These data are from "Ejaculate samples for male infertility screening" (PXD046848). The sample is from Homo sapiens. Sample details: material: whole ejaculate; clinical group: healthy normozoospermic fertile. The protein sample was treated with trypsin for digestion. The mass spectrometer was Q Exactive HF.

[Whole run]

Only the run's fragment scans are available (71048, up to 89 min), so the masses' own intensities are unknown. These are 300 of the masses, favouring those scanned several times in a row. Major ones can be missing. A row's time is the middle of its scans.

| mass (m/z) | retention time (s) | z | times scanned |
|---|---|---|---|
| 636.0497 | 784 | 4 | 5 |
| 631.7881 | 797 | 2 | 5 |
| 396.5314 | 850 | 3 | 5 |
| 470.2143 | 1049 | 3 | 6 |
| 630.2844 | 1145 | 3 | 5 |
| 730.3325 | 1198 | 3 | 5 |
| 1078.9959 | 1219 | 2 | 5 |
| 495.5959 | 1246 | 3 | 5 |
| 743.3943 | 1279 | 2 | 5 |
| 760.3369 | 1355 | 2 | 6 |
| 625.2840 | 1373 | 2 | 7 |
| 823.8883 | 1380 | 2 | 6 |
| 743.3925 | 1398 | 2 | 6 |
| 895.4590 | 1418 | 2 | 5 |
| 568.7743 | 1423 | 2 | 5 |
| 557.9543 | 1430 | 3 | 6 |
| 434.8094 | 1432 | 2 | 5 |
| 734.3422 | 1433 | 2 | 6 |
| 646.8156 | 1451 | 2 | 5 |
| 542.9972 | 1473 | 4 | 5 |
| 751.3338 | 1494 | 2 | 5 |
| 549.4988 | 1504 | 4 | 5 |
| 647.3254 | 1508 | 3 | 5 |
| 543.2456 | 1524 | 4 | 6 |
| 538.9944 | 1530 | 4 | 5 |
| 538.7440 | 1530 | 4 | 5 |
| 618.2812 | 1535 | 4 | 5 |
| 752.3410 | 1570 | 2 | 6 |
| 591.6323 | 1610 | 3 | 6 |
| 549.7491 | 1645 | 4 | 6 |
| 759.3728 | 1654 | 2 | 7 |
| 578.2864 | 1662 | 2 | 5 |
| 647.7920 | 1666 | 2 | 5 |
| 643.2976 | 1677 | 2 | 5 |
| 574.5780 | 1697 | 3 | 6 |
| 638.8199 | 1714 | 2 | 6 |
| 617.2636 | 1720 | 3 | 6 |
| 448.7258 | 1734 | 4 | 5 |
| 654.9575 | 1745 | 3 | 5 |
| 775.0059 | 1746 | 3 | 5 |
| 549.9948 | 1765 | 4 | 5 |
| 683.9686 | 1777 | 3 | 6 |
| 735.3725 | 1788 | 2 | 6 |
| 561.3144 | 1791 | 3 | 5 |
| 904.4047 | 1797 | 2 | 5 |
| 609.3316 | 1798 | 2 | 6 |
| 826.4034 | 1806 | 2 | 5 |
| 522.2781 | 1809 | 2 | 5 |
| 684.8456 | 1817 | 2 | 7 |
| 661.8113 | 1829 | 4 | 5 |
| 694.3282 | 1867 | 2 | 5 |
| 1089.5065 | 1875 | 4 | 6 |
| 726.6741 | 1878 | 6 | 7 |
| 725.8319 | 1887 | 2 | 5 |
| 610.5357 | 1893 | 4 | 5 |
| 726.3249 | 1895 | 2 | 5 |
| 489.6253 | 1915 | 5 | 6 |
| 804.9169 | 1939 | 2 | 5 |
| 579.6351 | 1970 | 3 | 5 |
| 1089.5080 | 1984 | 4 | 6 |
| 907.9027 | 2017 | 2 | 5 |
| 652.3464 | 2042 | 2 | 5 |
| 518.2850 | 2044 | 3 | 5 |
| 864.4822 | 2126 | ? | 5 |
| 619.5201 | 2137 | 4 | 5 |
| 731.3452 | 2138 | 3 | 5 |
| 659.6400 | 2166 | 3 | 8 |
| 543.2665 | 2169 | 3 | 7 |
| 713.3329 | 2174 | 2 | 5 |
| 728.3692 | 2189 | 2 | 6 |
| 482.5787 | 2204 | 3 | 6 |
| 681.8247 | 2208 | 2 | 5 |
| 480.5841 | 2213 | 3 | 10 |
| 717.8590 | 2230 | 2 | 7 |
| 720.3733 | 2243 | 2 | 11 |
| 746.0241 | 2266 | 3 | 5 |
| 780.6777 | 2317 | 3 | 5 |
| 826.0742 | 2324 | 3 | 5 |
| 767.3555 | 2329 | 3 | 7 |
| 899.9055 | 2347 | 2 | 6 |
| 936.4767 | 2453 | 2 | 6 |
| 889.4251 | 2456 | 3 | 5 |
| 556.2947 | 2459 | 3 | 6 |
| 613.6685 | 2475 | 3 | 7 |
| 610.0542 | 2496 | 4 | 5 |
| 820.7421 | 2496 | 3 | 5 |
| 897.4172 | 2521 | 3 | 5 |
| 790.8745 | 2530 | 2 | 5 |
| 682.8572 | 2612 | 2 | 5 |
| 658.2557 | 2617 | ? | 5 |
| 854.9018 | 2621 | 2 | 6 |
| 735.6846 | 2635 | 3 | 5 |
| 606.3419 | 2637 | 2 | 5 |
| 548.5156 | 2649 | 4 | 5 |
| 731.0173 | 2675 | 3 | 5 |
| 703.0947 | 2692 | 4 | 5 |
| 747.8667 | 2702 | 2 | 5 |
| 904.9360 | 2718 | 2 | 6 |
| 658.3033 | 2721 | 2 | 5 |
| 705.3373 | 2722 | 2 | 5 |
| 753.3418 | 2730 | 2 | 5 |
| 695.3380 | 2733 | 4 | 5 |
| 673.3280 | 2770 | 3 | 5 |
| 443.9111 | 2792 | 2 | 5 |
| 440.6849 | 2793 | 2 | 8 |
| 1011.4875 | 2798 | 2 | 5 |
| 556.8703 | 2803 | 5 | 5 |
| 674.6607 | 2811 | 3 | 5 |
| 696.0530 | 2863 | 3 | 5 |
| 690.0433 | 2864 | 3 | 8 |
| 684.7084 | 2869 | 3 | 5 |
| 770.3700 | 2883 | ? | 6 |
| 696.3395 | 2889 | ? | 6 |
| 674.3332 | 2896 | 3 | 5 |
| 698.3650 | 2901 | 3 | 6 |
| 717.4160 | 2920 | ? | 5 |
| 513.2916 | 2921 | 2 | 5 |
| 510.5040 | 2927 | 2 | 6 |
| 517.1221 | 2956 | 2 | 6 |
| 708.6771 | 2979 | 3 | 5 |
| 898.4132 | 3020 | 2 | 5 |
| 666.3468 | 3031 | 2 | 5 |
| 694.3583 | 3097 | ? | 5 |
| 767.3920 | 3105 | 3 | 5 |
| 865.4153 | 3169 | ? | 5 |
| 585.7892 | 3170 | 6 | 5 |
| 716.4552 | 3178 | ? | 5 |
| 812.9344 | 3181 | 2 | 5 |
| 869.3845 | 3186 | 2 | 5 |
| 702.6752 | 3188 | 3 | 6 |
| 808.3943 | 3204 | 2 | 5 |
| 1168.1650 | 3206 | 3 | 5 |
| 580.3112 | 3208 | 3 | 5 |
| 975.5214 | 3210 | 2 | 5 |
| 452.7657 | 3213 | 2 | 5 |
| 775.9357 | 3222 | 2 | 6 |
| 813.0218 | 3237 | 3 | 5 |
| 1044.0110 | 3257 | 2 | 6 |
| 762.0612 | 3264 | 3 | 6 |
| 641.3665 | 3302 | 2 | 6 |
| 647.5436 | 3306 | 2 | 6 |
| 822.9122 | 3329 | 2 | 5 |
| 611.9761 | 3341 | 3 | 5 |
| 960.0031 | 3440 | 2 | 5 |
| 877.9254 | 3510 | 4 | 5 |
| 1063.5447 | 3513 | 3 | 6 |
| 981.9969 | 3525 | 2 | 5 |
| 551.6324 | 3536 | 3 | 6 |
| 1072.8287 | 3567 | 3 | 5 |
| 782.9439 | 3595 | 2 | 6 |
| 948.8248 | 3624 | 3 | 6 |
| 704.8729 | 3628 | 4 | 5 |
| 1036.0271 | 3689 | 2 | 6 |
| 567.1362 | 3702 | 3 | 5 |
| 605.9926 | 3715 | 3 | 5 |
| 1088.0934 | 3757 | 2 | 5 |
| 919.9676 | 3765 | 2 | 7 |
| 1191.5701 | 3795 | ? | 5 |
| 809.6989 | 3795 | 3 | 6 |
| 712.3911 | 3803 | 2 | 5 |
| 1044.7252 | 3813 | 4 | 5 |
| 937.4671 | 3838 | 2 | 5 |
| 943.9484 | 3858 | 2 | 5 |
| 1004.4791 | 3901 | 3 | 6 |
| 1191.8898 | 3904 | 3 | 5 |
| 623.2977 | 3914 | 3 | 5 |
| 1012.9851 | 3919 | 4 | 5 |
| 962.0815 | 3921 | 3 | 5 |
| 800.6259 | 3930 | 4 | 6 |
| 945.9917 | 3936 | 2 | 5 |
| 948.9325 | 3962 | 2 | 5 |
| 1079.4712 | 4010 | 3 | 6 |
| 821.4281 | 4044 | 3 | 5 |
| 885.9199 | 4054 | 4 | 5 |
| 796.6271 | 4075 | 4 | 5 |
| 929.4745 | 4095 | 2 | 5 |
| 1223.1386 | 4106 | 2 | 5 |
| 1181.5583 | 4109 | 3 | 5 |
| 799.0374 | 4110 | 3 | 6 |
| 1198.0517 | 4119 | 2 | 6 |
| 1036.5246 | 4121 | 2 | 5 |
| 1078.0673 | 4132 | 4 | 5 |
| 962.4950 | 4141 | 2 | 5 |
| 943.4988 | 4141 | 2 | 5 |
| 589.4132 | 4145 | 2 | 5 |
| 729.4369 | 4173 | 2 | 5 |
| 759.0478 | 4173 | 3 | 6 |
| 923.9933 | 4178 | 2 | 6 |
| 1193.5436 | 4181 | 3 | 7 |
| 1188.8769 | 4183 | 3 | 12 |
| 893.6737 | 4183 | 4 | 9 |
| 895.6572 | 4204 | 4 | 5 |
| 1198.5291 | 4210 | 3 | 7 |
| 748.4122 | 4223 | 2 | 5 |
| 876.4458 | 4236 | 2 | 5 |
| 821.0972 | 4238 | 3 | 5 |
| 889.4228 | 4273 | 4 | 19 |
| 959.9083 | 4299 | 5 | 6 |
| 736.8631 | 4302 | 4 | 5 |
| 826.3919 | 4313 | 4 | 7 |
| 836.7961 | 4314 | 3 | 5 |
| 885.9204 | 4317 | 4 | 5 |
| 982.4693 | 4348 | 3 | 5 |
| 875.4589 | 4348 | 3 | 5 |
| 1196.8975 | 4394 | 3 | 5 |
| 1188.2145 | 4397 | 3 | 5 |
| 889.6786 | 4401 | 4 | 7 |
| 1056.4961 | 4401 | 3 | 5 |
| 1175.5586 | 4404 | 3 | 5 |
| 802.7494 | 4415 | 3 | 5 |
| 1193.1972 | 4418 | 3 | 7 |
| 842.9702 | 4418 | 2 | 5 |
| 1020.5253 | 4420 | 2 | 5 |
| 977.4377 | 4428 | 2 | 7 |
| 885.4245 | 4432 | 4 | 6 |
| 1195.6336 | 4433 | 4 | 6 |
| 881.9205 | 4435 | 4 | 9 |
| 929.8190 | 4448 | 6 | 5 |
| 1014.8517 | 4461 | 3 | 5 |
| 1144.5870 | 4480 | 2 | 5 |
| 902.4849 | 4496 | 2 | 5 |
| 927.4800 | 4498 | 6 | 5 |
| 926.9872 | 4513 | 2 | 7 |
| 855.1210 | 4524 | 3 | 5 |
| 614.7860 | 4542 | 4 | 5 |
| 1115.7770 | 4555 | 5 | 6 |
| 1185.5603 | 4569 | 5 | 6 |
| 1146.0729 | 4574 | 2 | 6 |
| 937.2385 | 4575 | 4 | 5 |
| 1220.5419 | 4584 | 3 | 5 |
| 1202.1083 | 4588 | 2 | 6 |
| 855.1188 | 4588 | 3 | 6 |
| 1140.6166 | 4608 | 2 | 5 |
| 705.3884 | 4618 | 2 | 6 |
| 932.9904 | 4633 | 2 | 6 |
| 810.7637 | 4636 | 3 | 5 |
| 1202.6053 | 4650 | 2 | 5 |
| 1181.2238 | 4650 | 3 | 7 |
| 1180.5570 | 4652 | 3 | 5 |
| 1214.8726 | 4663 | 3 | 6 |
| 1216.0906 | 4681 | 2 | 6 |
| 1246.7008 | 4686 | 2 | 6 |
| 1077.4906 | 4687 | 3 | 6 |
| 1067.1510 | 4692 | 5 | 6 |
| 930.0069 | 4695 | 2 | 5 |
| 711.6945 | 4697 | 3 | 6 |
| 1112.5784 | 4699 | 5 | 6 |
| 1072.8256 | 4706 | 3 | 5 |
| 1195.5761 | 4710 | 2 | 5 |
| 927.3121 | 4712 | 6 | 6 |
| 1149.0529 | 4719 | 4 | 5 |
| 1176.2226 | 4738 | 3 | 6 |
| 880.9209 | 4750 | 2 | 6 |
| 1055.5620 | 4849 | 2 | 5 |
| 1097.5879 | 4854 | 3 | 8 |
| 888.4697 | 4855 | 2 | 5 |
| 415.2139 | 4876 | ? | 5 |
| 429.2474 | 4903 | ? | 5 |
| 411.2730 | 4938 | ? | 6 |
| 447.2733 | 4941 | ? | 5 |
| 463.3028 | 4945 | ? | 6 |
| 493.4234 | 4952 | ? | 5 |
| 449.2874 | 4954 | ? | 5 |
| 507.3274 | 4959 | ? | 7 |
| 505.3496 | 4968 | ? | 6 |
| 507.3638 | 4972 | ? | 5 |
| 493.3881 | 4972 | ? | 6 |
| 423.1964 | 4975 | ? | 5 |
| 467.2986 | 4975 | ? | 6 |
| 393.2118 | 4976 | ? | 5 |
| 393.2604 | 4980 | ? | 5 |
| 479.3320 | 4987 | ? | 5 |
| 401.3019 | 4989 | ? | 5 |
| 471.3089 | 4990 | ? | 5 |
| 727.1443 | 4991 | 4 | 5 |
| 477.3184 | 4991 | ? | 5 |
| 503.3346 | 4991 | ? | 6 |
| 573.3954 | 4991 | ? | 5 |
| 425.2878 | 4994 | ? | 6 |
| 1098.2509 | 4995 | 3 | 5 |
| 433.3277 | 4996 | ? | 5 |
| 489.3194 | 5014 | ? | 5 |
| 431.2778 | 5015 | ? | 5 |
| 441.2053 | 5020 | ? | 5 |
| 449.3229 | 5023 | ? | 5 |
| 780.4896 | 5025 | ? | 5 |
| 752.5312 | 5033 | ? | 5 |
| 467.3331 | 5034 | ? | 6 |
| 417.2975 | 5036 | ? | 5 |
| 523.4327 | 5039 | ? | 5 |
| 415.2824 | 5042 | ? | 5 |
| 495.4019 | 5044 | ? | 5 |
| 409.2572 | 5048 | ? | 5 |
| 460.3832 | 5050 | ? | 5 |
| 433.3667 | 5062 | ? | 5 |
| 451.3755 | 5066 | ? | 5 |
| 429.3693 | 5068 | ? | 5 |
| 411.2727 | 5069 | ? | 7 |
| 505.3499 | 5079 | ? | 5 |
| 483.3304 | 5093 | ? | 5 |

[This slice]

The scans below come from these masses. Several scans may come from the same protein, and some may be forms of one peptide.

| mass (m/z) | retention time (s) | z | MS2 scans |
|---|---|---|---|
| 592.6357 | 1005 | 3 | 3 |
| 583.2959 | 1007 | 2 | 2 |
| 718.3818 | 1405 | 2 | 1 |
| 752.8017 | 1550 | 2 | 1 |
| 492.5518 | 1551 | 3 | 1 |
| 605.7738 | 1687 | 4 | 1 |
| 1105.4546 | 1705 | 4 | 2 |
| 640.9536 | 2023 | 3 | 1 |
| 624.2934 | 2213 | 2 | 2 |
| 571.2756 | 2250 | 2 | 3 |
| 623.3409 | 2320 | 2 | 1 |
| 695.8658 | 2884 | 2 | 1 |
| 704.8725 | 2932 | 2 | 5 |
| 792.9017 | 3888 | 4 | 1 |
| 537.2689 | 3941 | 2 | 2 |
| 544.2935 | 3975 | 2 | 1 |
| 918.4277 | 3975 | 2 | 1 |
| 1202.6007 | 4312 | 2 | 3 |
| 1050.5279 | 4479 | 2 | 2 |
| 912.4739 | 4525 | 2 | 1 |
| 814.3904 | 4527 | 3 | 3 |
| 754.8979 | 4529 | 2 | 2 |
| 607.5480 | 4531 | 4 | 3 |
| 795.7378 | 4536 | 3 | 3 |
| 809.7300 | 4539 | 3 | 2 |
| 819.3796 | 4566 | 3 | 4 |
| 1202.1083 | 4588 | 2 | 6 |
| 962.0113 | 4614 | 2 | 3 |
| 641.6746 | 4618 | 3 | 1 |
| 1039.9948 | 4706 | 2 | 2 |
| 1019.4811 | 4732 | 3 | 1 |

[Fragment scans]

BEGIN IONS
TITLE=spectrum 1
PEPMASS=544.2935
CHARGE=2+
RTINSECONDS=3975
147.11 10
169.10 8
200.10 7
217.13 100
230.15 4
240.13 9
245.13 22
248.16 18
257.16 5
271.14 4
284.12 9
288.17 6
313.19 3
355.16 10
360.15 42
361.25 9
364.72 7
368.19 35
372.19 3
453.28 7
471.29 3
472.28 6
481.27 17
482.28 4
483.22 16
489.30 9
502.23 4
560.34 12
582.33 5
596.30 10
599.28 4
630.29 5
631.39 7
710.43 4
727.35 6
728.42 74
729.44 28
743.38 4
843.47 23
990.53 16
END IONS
Rank 1: PFDPAAQITK
Confidence: 99%
Interpreted peaks:
a2 217.13
y7 728.42
b3 360.15
int. PAAQ 368.19
y8 843.47
b2 245.13
y2 248.16
y9 990.53
y5 560.34
y1 147.11
y3 361.25
int. PAA 240.13
y4 489.30
int. DPA 284.12
int. PA 169.10
y7^2 364.72
int. AQ 200.10
y6 631.39
b7 727.35
y4-17 472.28
b6 599.28
int. AAQ 271.14
y7-18 710.43
y2-18 230.15
int. AQI 313.19
y4-18 471.29

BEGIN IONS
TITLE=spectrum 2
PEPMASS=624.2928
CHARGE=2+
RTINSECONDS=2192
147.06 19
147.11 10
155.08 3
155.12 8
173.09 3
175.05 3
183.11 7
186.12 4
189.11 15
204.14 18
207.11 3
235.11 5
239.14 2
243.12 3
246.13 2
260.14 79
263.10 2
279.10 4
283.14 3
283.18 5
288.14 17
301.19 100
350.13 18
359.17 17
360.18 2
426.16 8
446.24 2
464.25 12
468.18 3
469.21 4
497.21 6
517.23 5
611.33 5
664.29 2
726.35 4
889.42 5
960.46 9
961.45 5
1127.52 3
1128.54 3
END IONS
Rank 1: C[Propionamide]LAYDFYPGK
Confidence: 75%
Interpreted peaks:
y3 301.19
a2 260.14
a1 147.06
y2 204.14
b3 359.17
b2 288.14
y4 464.25
y1 147.11
y8 960.46
int. AYDF 497.21
y3-18 283.18
y7 889.42
int. AY 235.11
y5 611.33
y6 726.35
y2-18 186.12
int. YD 279.10
int. PG 155.08
int. AY-28 207.11
int. DF 263.10
y4-18 446.24

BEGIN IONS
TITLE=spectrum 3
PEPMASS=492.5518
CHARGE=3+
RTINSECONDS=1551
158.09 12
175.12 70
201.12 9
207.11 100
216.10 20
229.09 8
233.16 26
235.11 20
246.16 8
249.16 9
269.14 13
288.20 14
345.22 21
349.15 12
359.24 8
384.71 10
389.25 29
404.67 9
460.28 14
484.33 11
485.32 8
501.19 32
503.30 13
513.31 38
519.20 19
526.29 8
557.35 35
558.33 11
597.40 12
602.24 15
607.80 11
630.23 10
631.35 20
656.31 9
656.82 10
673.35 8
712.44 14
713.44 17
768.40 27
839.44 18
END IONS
Rank 1: AYLEEEC[Carbamidomethyl]PATLR plus an aluminium ion in place of three protons (+23.958 Da), site not determined
Confidence: 90%
Interpreted peaks:
a2 207.11
y1 175.12
y5 557.35
b4 501.19
y3 389.25
b2 235.11
a5 602.24
y2 288.20
y4 460.28
y1-17 158.09
b5 630.23

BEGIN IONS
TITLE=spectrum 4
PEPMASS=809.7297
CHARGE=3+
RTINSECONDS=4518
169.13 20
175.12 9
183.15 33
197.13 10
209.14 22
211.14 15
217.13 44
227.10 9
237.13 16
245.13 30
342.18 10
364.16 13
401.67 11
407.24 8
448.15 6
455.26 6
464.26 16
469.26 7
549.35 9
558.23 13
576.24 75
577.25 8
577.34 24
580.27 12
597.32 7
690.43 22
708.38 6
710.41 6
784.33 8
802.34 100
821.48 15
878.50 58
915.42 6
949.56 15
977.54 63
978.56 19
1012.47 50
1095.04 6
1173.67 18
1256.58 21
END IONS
Rank 1: HVEDVPAFQALGSLNDLQFFR plus an aluminium ion in place of three protons (+23.958 Da), site not determined
Confidence: 35%
Interpreted peaks:
a2 209.14
b2 237.13
y1 175.12
y4 597.32
y3 469.26
y5 710.41

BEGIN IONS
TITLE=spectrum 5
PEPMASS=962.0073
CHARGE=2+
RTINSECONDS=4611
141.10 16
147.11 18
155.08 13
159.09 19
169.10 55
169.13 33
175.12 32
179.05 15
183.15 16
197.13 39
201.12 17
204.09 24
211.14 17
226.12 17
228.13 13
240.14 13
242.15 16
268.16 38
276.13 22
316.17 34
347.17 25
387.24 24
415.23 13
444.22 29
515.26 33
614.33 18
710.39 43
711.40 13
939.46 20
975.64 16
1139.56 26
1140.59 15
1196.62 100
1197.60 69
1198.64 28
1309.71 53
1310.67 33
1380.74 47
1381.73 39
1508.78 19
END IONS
Rank 1: VPAFQALGSLNDLQFFR
Confidence: 99%
Interpreted peaks:
y10 1196.62
int. PA 169.10
y11 1309.71
y12 1380.74
y5 710.39
b2 197.13
b3 268.16
int. PAF 316.17
a2 169.13
int. PAFQA 515.26
y1 175.12
int. PAFQ 444.22
int. AFQ 347.17
a4 387.24
int. FQ 276.13
y7 939.46
y13 1508.78
b6 614.33
int. SL 201.12
int. PA-28 141.10
int. LQ 242.15
b4 415.23
int. LN 228.13

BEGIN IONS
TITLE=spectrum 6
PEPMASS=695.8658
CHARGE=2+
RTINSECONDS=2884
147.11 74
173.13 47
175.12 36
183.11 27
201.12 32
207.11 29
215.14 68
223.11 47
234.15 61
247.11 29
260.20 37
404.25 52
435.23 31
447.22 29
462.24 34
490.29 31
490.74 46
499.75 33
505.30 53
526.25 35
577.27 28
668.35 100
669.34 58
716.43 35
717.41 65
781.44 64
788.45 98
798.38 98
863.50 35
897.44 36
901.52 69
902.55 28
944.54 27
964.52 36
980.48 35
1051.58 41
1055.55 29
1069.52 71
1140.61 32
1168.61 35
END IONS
Rank 1: YSLT[Dehydrated]YIYTGLSK
Confidence: 50%
Competing matches: YS[Dehydrated]LTYIYTGLSK (35%)
Same sequence; the site is what is uncertain.
Interpreted peaks, taking the likeliest candidate:
y6 668.35
y1 147.11
y7 781.44
y2 234.15
y5 505.30
y4 404.25
a2 223.11
b4 447.22

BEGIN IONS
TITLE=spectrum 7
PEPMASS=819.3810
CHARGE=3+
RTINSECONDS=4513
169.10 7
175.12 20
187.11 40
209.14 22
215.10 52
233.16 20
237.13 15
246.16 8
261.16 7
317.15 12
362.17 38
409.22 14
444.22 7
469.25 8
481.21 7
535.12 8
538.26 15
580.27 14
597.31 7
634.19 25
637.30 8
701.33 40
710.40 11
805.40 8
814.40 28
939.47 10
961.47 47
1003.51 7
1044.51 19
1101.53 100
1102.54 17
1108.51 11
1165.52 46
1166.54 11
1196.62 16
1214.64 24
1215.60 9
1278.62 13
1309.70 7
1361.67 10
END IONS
Rank 1: no reliable match

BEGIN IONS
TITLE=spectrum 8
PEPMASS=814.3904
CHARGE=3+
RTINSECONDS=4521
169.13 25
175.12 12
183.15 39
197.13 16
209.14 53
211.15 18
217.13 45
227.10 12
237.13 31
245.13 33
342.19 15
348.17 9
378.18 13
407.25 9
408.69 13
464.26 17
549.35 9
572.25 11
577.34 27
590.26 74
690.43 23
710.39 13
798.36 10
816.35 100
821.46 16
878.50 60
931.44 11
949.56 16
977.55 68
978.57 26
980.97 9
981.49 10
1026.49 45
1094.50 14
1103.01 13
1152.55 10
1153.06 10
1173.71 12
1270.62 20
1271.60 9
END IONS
Rank 1: unidentified

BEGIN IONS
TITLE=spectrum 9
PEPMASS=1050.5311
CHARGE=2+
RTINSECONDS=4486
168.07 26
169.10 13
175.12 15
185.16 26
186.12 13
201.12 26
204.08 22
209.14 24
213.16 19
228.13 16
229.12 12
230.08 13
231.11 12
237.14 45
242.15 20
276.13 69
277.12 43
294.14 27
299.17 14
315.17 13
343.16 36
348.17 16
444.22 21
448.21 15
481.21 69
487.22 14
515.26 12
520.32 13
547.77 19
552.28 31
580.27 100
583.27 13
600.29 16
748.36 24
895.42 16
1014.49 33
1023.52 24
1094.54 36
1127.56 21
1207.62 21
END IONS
Rank 1: HVEDVPAFQALGSLNDLQF
Confidence: 90%
Interpreted peaks:
b5 580.27
b4 481.21
y2-18 276.13
b2 237.14
y2-17 277.12
a5 552.28
y2 294.14
int. SL 201.12
b7 748.36
a2 209.14
int. PAFQ 444.22
b11 1207.62
int. LQ 242.15
b10^2 547.77
b3-18 348.17
int. LN 228.13
int. ND 230.08
int. SLN 315.17
int. PA 169.10
int. PAFQA 515.26

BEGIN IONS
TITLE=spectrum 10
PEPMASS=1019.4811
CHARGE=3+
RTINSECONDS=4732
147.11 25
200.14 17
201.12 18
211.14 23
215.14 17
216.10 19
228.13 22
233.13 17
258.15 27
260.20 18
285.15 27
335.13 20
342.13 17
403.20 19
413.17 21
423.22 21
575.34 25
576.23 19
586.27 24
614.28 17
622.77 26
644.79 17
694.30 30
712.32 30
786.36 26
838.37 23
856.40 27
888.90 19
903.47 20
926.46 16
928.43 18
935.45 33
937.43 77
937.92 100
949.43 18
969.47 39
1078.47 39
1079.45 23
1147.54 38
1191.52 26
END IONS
Rank 1: YPDEAPLYEIFSQENLEDNDVSDILK
Confidence: 90%
Interpreted peaks:
b9 1078.47
y10 1147.54
b7 786.36
y1 147.11
y5 575.34
y8 903.47
b5 576.23
b8 949.43
y2 260.20
int. PDE 342.13
a2 233.13

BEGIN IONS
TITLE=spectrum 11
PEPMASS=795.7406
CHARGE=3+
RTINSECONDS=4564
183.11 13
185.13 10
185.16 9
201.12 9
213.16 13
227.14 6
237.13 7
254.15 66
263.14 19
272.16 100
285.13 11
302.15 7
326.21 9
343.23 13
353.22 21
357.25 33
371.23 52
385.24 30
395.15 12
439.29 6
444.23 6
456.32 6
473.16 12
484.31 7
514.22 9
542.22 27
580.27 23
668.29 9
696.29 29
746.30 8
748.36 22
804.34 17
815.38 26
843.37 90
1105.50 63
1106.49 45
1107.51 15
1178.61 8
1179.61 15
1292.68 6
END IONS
Rank 1: not identified

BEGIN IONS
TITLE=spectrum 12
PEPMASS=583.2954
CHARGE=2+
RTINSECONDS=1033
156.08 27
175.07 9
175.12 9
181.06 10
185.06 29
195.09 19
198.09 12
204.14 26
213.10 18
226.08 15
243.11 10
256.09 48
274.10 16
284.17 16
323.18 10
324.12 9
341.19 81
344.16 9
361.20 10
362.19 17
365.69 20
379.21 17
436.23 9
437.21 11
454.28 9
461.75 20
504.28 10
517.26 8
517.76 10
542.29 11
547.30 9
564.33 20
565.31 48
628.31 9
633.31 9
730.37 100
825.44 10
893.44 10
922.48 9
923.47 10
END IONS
Rank 1: QDPPSVVVTSH
Confidence: 99%
Interpreted peaks:
y1 156.08
y9^2 461.75
b2-18 226.08
y5 542.29
y8 825.44
y2 243.11
b9 923.47
b3-17 324.12
y3 344.16

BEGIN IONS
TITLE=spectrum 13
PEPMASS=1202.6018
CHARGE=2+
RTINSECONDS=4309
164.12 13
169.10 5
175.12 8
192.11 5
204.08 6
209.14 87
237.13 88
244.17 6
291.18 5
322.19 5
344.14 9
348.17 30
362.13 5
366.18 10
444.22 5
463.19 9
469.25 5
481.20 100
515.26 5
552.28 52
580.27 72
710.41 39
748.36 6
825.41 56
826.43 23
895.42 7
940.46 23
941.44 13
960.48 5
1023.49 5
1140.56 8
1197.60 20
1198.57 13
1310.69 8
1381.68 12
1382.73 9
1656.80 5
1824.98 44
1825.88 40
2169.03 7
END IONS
Relative to scan 9, this peptide measures about 304.14 Da heavier. The peaks in common include scan 9's b2, b4, b5 and b7.
Rank 1: HVEDVPAFQALGSLN[Deamidated]DLQFFR
Confidence: 99%
Interpreted peaks:
b4 481.20
b2 237.13
a2 209.14
b5 580.27
y6 825.41
a5 552.28
y5 710.41
b3-18 348.17
y7 940.46
y10 1197.60
b3 366.18
b4-18 463.19
y11 1310.69
y1 175.12
y9 1140.56
b8 895.42
b7 748.36
int. PAFQ 444.22
int. PA 169.10
int. PAFQA 515.26
y2 322.19
y3 469.25
b9 1023.49

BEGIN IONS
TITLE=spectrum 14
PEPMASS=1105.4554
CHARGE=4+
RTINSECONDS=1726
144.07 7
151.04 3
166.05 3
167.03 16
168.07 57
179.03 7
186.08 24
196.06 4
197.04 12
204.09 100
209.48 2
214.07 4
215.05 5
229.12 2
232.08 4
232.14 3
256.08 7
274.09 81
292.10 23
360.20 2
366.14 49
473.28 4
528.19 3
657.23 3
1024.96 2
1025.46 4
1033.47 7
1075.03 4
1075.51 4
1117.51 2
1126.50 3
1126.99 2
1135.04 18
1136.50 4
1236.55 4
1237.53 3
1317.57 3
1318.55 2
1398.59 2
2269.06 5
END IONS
Rank 1: DIVEYYNDSNGSHVLQGR, glycosylated (about 2353 Da of glycan, composition uncertain)
Confidence: 90%
Interpreted peaks:
ox HexNAc 204.09
ox HexNAc-2H2O 168.07
ox HexHexNAc 366.14
ox HexNAc-H2O 186.08
Y1^2 1135.04
Y0^2 1033.47
ox HexNAc fragment 144.07
Y1 2269.06
y4 473.28
Y2^2 1236.55
Y3^2 1317.57
ox Hex2HexNAc 528.19
y2 232.14
Y4^2 1398.59
y3 360.20
b2 229.12

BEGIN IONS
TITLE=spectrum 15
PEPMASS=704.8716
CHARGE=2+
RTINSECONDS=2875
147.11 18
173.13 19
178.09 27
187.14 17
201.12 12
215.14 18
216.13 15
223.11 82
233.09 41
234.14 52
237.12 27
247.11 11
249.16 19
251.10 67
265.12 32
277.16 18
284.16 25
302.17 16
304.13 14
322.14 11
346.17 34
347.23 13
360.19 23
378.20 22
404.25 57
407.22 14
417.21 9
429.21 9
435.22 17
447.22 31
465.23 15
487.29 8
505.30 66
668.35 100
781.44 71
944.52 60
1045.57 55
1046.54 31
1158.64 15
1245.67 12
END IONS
Rank 1: YSLTYIYTGLSK
Confidence: 99%
Interpreted peaks:
y6 668.35
a2 223.11
y7 781.44
b2 251.10
y5 505.30
y8 944.52
y4 404.25
y9 1045.57
y2 234.14
b2-18 233.09
b3-18 346.17
int. TY 265.12
b4-18 447.22
int. TY-28 237.12
int. SLT-18 284.16
int. SL-28 173.13
int. YI-28 249.16
int. LT 215.14
int. YI 277.16
y1 147.11
int. LT-28 187.14
int. SLT 302.17
b4 465.23
y10 1158.64
y2-18 216.13
y3 347.23
int. SL 201.12
y11 1245.67
int. YTG 322.14
int. TY-18 247.11
y5-18 487.29

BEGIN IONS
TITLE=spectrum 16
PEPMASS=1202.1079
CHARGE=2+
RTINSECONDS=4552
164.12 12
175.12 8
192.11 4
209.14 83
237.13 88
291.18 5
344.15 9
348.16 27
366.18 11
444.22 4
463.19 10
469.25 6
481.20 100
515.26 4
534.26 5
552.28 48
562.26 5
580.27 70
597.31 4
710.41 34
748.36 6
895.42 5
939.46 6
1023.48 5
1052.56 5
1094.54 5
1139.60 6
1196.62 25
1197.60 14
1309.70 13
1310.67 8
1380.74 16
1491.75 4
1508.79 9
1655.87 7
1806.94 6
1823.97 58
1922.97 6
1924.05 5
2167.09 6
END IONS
Relative to scan 13, the neutral mass is about 0.99 Da lighter. The peaks in common include that scan's b4, b5, b7, b8, b9, y1, y3 and y5. Moved by the same mass: that scan's y7 to 939.46, y10 to 1196.62, y11 to 1309.70.
Rank 1: HVEDVPAFQALGSLNDLQFFR
Confidence: 99%
Interpreted peaks:
b4 481.20
b2 237.13
a2 209.14
b5 580.27
y16 1823.97
a5 552.28
y5 710.41
b3-18 348.16
y10 1196.62
y12 1380.74
y11 1309.70
b3 366.18
b4-18 463.19
y13 1508.79
int. VED 344.15
y1 175.12
y14 1655.87
y19 2167.09
y9 1139.60
y7 939.46
y17 1922.97
y16-17 1806.94
y3 469.25
b7 748.36
b10 1094.54
b8 895.42
b9 1023.48
b5-18 562.26
y8 1052.56
int. PAFQ 444.22
y4 597.31
y13-17 1491.75
int. PAFQA 515.26

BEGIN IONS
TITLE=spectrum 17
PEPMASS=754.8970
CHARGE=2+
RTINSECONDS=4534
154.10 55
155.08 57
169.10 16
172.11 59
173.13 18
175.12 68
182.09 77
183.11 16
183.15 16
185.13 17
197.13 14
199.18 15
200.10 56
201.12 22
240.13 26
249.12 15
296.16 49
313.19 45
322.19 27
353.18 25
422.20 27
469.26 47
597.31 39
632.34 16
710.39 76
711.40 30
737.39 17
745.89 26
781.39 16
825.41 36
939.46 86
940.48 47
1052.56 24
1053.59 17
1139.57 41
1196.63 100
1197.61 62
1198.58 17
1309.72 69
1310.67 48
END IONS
Relative to scan 5, this peptide measures about 414.22 Da lighter. Shared peaks include that scan's y1, y5, y7 and y10. Moved by the same mass: scan 5's b6 to 200.10 (b2 here).
Rank 1: QALGSLNDLQFFR
Confidence: 99%
Interpreted peaks:
y10 1196.63
y7 939.46
b2-18 182.09
y5 710.39
y1 175.12
a2 172.11
b2 200.10
b3-17 296.16
y3 469.26
b3 313.19
y9 1139.57
y4 597.31
y6 825.41
y2 322.19
precursor-18^2 745.89
b4-17 353.18
y8 1052.56
int. SL 201.12
int. SL-28 173.13
int. AL 185.13
b8-18 781.39
int. SL-18 183.11

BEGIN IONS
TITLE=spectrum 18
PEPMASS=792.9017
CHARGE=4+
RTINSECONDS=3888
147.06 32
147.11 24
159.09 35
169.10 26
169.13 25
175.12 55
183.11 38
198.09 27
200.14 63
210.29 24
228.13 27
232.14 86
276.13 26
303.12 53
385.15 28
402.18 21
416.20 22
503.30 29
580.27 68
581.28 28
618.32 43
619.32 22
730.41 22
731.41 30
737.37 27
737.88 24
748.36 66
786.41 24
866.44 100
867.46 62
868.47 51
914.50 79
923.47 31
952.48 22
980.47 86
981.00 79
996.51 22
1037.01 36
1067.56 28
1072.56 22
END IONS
Rank 1: HVEDVPAFQALGSLNDLQFFRYNSKDR picked at isotope +2
Confidence: 90%
Interpreted peaks:
y16^2 980.47
b5 580.27
b7 748.36
y1 175.12
y17^2 1037.01
int. FRYN 581.28
y4^3 169.10
y5 619.32
y18^2 1072.56

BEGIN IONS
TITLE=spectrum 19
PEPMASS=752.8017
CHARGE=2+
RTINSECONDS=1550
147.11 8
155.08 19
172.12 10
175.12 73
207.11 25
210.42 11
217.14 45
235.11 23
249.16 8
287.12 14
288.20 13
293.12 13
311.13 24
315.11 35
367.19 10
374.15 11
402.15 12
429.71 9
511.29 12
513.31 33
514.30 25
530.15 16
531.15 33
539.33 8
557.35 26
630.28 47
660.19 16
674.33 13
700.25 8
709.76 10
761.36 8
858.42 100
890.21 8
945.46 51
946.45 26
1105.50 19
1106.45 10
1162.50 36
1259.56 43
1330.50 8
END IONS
Rank 1: AYLEEEC[Carbamidomethyl]PATLR and an iron(III) ion in place of three protons (+52.911 Da), position not fixed by the fragments
Confidence: 40%
Interpreted peaks:
y1 175.12
y5 557.35
a2 207.11
b2 235.11
b4 530.15
y2 288.20
b11 1330.50
y5-18 539.33

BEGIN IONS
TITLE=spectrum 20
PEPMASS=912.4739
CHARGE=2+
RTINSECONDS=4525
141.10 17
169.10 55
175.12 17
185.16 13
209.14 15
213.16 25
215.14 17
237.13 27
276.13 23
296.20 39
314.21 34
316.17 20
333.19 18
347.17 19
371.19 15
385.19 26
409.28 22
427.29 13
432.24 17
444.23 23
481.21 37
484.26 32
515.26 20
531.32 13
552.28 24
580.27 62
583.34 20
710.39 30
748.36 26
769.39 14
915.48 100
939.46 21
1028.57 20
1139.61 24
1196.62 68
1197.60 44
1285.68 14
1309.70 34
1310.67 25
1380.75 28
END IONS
Relative to scan 5, the neutral mass is about 99.07 Da lighter. Recurring here: scan 5's y1, y5, y7, y10, y11 and y12. Shifted by that mass: that scan's b3 to 169.10 (b2 here), b4 to 316.17 (b3 here), b6 to 515.26 (b5 here).
Rank 1: PAFQALGSLNDLQFFR
Confidence: 99%
Interpreted peaks:
y10 1196.62
b2 169.10
y11 1309.70
y5 710.39
y12 1380.75
b4 444.23
y7 939.46
b3 316.17
b5 515.26
int. AFQ 347.17
y1 175.12
a2 141.10

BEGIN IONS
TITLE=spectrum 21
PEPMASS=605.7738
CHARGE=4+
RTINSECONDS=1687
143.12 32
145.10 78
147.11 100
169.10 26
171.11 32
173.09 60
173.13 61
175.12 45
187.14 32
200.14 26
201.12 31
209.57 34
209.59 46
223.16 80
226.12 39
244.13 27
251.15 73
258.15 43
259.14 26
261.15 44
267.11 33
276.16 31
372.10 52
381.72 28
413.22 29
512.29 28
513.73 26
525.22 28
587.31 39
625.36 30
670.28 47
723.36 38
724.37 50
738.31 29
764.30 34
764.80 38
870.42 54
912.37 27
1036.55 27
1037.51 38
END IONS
Rank 1: GSEHSLDGEHFAMEMHIVHEK
Confidence: 90%
Interpreted peaks:
y1 147.11
y2-18 258.15
b14^2 iso1 764.80
b14^2 764.30
y2 276.16
y5 625.36
y3 413.22
y4 512.29
b10^2 525.22
y6^2 381.72
b9 912.37

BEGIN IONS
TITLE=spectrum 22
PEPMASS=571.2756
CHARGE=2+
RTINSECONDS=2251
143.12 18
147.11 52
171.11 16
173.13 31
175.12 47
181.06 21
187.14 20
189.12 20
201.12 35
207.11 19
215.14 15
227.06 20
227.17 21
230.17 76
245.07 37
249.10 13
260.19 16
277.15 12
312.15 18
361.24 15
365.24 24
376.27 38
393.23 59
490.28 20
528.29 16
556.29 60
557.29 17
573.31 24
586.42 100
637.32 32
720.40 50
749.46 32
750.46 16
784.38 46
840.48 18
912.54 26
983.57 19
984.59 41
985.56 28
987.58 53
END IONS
Rank 1: EDIFM[Oxidation]ETLK
Confidence: 99%
Interpreted peaks:
y1 147.11
y6 784.38
b2 245.07
y5 637.32
b2-18 227.06
y4 490.28
y2 260.19
y3 361.24

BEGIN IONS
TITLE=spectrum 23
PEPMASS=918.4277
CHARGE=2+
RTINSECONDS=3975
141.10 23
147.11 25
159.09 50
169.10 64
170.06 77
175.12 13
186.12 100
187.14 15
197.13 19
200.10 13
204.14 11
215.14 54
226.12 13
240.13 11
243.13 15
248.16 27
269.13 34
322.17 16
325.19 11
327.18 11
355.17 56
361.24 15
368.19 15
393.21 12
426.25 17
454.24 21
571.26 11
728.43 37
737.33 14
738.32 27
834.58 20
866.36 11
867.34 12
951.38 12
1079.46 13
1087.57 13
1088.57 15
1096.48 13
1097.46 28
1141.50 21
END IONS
Rank 1: EIPAWVPFDPAAQITK, carrying an iron(III) ion in place of three protons (+52.911 Da) at an undetermined site
Confidence: 40%
Interpreted peaks:
int. PAW 355.17
a2 215.14
immonium W 159.09
y7 728.43
y2 248.16
y1 147.11
b3-18 322.17
b2 243.13
int. PAAQ 368.19
y3 361.24
b4-18 393.21
int. PAA 240.13

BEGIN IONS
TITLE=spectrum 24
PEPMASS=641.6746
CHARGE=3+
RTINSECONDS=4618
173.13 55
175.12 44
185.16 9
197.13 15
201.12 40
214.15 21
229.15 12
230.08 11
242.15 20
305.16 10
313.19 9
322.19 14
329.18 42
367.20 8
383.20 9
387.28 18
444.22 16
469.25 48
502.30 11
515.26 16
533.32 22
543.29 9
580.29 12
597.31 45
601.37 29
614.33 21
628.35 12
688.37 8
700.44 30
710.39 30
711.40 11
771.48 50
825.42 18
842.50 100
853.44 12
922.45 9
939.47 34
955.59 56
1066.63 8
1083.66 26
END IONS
Same neutral mass as scan 5, at another charge and at about the same time. Shared peaks include that scan's b2, b6, y1, y5 and y7.
Rank 1: VPAFQALGSLNDLQFFR
Confidence: 99%
Interpreted peaks:
y3 469.25
y4 597.31
y1 175.12
int. ALGS 329.18
y7 939.47
y5 710.39
b6 614.33
int. ALG 242.15
y6 825.42
int. PAFQ 444.22
int. PAFQA 515.26
b2 197.13
y2 322.19
y4-17 580.29
b9-18 853.44
int. PAFQAL 628.35
y2-17 305.16
y7-17 922.45
b5 543.29
int. QAL 313.19

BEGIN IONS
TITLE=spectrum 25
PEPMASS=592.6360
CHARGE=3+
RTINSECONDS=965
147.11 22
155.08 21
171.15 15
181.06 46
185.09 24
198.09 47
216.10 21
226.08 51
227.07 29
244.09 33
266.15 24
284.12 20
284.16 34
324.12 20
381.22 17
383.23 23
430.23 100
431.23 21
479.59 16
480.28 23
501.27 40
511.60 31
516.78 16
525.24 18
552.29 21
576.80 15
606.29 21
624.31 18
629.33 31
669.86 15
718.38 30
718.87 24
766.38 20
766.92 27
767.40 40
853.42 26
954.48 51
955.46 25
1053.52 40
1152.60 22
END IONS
Relative to scan 12, the neutral mass is about 610.31 Da heavier. Shifted by that mass, divided by the ion's charge: that scan's y1 to 766.38 (y7 here), y2 to 853.42 (y8 here), y3 to 954.48 (y9 here), y5 to 1152.60 (y11 here), y9^2 to 766.92 (y15^2 here).
Rank 1: QDPPSVVVTSHQAPGEK
Confidence: 99%
Interpreted peaks:
y4 430.23
y9 954.48
b2-18 226.08
y10 1053.52
y5 501.27
int. PSV 284.16
b2 244.09
y6 629.33
y14^2 718.38
b2-17 227.07
y15^2 766.92
y8 853.42
int. PSV-18 266.15
int. PS 185.09
int. PPSVV 480.28
int. PSVV 383.23
y11 1152.60
y1 147.11
b6-18 606.29
a2 216.10
int. PG 155.08
int. PGE 284.12
y7 766.38
b3-17 324.12
b6 624.31
int. PPSV 381.22
y11^2 576.80
y13^2 669.86

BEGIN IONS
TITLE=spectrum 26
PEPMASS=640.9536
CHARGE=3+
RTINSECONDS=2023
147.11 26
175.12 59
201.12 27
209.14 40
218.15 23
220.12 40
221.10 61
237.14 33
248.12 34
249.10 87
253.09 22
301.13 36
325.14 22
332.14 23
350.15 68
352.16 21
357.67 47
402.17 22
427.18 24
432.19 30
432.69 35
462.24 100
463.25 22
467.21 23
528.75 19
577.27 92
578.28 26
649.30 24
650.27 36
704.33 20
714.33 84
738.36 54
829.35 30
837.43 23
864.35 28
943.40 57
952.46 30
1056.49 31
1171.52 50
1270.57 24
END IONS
Rank 1: MASN[Deamidated]VTNKMDPHSMNSR
Confidence: 20%
Competing matches: MASNVTN[Deamidated]KMDPHSMNSR (15%)
Same sequence; the site is what is uncertain.
Interpreted peaks, taking the likeliest candidate:
y1 175.12
y8 943.40
y11-17^2 650.27

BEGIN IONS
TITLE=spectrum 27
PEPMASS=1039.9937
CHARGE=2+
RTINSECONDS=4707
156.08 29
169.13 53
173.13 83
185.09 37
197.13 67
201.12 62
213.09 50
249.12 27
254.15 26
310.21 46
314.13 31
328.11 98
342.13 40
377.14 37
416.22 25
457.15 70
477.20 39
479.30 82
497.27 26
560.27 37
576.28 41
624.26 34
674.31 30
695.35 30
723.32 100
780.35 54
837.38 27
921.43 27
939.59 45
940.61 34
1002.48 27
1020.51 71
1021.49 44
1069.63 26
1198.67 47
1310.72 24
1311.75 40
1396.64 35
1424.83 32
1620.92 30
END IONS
Rank 1: FPSEYVPTVFDNYAVTVM
Confidence: 90%
Interpreted peaks:
b6 723.32
b9 1020.51
y7-17 780.35
int. PSEY 477.20
int. PTVFD 560.27
int. FDN 377.14
b12 1396.64
b5 624.26
int. PSE 314.13
int. PTVFDN 674.31
y2 249.12
b9-18 1002.48
b8 921.43

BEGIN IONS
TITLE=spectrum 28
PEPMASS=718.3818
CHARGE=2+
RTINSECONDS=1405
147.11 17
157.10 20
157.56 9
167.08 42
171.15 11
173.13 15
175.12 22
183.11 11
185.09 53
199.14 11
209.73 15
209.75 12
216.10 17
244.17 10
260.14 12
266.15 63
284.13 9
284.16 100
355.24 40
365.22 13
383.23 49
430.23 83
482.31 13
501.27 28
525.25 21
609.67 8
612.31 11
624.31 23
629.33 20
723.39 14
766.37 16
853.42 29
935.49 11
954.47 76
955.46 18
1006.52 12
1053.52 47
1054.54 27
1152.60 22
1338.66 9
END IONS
Compared with scan 25, the neutral mass is about 340.14 Da lighter. Recurring here: that scan's y4, y5, y6, y7, y8, y9, y10 and y11.
Rank 1: PSVVVTSHQAPGEK
Confidence: 99%
Interpreted peaks:
b3 284.16
y4 430.23
y9 954.47
b3-18 266.15
b2 185.09
b4 383.23
y10 1053.52
b2-18 167.08
y8 853.42
y5 501.27
y11 1152.60
a2 157.10
y6 629.33
y1 147.11
y7 766.37
b5 482.31
b4-18 365.22
b10 1006.52
b9 935.49
int. VV-28 171.15
int. VV 199.14

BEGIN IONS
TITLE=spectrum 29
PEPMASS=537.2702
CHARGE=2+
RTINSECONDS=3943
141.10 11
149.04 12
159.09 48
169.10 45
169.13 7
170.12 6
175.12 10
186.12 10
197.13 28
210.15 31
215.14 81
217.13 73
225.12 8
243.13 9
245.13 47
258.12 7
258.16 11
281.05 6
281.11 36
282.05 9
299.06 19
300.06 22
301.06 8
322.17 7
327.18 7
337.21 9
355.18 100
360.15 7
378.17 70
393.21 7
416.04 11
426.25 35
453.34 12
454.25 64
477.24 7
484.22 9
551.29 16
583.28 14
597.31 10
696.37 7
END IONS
Rank 1: EIPAWVPFD
Confidence: 98%
Interpreted peaks:
int. PAW 355.18
a2 215.14
y3 378.17
immonium W 159.09
y2 281.11
b5 597.31
b2 243.13
b2-18 225.12
y4 477.24
b3-18 322.17
b4-18 393.21
b6 696.37
y3-18 360.15

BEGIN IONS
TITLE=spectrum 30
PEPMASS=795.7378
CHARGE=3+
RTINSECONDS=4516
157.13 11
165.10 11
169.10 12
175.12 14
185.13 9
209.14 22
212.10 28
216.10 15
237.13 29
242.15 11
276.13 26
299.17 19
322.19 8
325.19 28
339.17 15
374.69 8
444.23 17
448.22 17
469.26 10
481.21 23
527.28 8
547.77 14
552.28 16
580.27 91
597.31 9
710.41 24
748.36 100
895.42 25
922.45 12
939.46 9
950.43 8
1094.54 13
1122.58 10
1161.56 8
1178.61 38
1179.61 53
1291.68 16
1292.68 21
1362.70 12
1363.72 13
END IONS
Against scan 16, this peptide measures about 18.01 Da lighter. The peaks in common include scan 16's b7, b8, b10, y1, y3, y4, y5 and y7. Moved by the same mass: that scan's y10 to 1178.61, y11 to 1291.68.
Rank 1: HVEDVPAFQALGS[Dehydrated]LNDLQFFR
Confidence: 85%
Interpreted peaks:
b7 748.36
b5 580.27
y10 iso1 1179.61
y10 1178.61
b2 237.13
int. FQ 276.13
b8 895.42
y5 710.41
b4 481.21
a2 209.14
y11 iso1 1292.68
int. PAFQ 444.23
b8^2 448.22
y11 1291.68
y9-18^2 552.28
b6^2 339.17
b10^2 547.77
y1 175.12
b10 1094.54
int. PA 169.10
y12 1362.70
y7-17 922.45
int. AL-28 157.13
int. LQ 242.15
y3 469.26
y7 939.46
int. AL 185.13
y4 597.31
b7^2 374.69
y10-17 1161.56
y2 322.19

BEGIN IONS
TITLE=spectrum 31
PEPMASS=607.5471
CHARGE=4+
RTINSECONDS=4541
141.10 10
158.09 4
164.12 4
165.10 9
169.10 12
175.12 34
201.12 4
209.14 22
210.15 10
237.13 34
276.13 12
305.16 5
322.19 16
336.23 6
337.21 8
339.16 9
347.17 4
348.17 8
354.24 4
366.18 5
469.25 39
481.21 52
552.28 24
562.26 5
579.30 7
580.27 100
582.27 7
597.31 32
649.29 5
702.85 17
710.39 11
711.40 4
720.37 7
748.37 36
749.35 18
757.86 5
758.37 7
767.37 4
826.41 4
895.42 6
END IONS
Relative to scan 16, this peptide measures about 23.96 Da heavier. Recurring here: scan 16's b4, b5, b7, b8, y1, y3, y4 and y5.
Rank 1: HVEDVPAFQALGSLNDLQFFR with an aluminium ion in place of three protons (+23.958 Da) (unlocalised)
Confidence: 90%
Interpreted peaks:
b5 580.27
b4 481.21
y3 469.25
b7 748.37
y1 175.12
b2 237.13
y4 597.31
a5 552.28
a2 209.14
y12^2 702.85
y2 322.19
int. PA 169.10
int. FQ 276.13
y5 710.39
int. PA-28 141.10
b6^2 339.16
b3-18 348.17
a7 720.37
y13-17^2 758.37
y9^2 582.27
b8 895.42
b5-18 562.26
y13-18^2 757.86
y2-17 305.16
b3 366.18
int. AFQ 347.17
y1-17 158.09
int. SL 201.12

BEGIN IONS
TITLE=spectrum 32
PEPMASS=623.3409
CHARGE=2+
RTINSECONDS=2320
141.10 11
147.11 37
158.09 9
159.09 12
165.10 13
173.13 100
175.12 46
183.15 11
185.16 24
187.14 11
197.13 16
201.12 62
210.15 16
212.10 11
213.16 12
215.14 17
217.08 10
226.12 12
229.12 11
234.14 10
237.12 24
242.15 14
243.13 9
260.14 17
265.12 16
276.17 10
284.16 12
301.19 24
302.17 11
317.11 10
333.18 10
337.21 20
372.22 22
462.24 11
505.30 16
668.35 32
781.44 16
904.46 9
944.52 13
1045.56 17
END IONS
Compared with scan 15, the neutral mass is about 163.06 Da lighter. Recurring here: that scan's y1, y2, y5, y6, y7, y8 and y9. Shifted by that mass: that scan's b4 to 302.17 (b3 here).
Rank 1: SLTYIYTGLSK
Confidence: 99%
Interpreted peaks:
a2 173.13
b2 201.12
y1 147.11
y6 668.35
int. TY-28 237.12
y9 1045.56
int. LT 215.14
int. LT-18 197.13
int. TY 265.12
y5 505.30
y7 781.44
y8 944.52
b3-18 284.16
int. LT-28 187.14
b3 302.17
y2 234.14

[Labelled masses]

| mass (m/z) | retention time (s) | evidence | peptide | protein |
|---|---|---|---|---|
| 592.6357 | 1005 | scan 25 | QDPPSVVVTSHQAPGEK | AZGP1 |
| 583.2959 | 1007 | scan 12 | QDPPSVVVTSH | AZGP1 |
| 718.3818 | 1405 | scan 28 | PSVVVTSHQAPGEK | AZGP1 |
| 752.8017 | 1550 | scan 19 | AYLEEEC[Carbamidomethyl]PATLR, carrying an iron(III) ion in place of three protons (+52.911 Da) at an undetermined site (only a guess) | AZGP1, if the peptide is right |
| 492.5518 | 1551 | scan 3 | AYLEEEC[Carbamidomethyl]PATLR with an aluminium ion in place of three protons (+23.958 Da) (unlocalised) | AZGP1 |
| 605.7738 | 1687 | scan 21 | GSEHSLDGEHFAMEMHIVHEK | CA4 |
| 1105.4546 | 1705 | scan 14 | DIVEYYNDSNGSHVLQGR plus an N-glycan near 2353 Da; its composition is open | AZGP1 |
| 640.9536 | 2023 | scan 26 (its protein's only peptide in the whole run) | MASN[Deamidated]VTNKMDPHSMNSR (only a guess) | HNRNPCL1 (or a close relative), if the peptide is right (rests on one peptide) |
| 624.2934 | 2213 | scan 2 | C[Propionamide]LAYDFYPGK (uncertain) | AZGP1, if the peptide is right |
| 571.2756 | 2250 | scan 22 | EDIFM[Oxidation]ETLK | AZGP1 |
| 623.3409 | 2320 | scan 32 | SLTYIYTGLSK | AZGP1 |
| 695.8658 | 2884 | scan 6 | YSLT[Dehydrated]YIYTGLSK (site uncertain) | AZGP1 |
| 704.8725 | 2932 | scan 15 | YSLTYIYTGLSK | AZGP1 |
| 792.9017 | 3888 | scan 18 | HVEDVPAFQALGSLNDLQFFRYNSKDR picked at isotope +2 | AZGP1 |
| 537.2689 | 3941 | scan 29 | EIPAWVPFD | AZGP1 |
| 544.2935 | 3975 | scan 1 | PFDPAAQITK | AZGP1 |
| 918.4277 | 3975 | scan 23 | EIPAWVPFDPAAQITK, carrying an iron(III) ion in place of three protons (+52.911 Da) at an undetermined site (only a guess) | AZGP1, if the peptide is right |
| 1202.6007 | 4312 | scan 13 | HVEDVPAFQALGSLN[Deamidated]DLQFFR | AZGP1 |
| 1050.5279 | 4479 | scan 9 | HVEDVPAFQALGSLNDLQF | AZGP1 |
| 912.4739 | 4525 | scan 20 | PAFQALGSLNDLQFFR | AZGP1 |
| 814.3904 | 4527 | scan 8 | unknown | - |
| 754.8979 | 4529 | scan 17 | QALGSLNDLQFFR | AZGP1 |
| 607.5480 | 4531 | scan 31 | HVEDVPAFQALGSLNDLQFFR with an aluminium ion in place of three protons (+23.958 Da); the site is not settled | AZGP1 |
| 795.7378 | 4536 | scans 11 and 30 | HVEDVPAFQALGS[Dehydrated]LNDLQFFR | AZGP1 |
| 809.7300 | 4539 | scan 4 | HVEDVPAFQALGSLNDLQFFR, carrying an aluminium ion in place of three protons (+23.958 Da) at an undetermined site (only a guess) | AZGP1, if the peptide is right |
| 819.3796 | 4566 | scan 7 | unknown | - |
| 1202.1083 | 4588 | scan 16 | HVEDVPAFQALGSLNDLQFFR | AZGP1 |
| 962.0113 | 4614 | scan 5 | VPAFQALGSLNDLQFFR | AZGP1 |
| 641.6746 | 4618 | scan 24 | VPAFQALGSLNDLQFFR | AZGP1 |
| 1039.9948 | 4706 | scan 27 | FPSEYVPTVFDNYAVTVM | CDC42 |
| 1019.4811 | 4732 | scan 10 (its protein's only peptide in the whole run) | YPDEAPLYEIFSQENLEDNDVSDILK | RWDD1 (rests on one peptide) |

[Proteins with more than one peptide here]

- Scans 1, 3, 5, 6, 9, 12, 13, 14, 15, 16, 17, 18, 20, 22, 24, 25, 28, 29, 30, 31 and 32: 16 peptides of Zinc-alpha-2-glycoprotein (AZGP1, P25311). These scans cover residues 28-66, 94-120, 150-165, 180-191 and 204-220 of its 298 residues. Scans 2, 4, 19 and 23 may belong here too.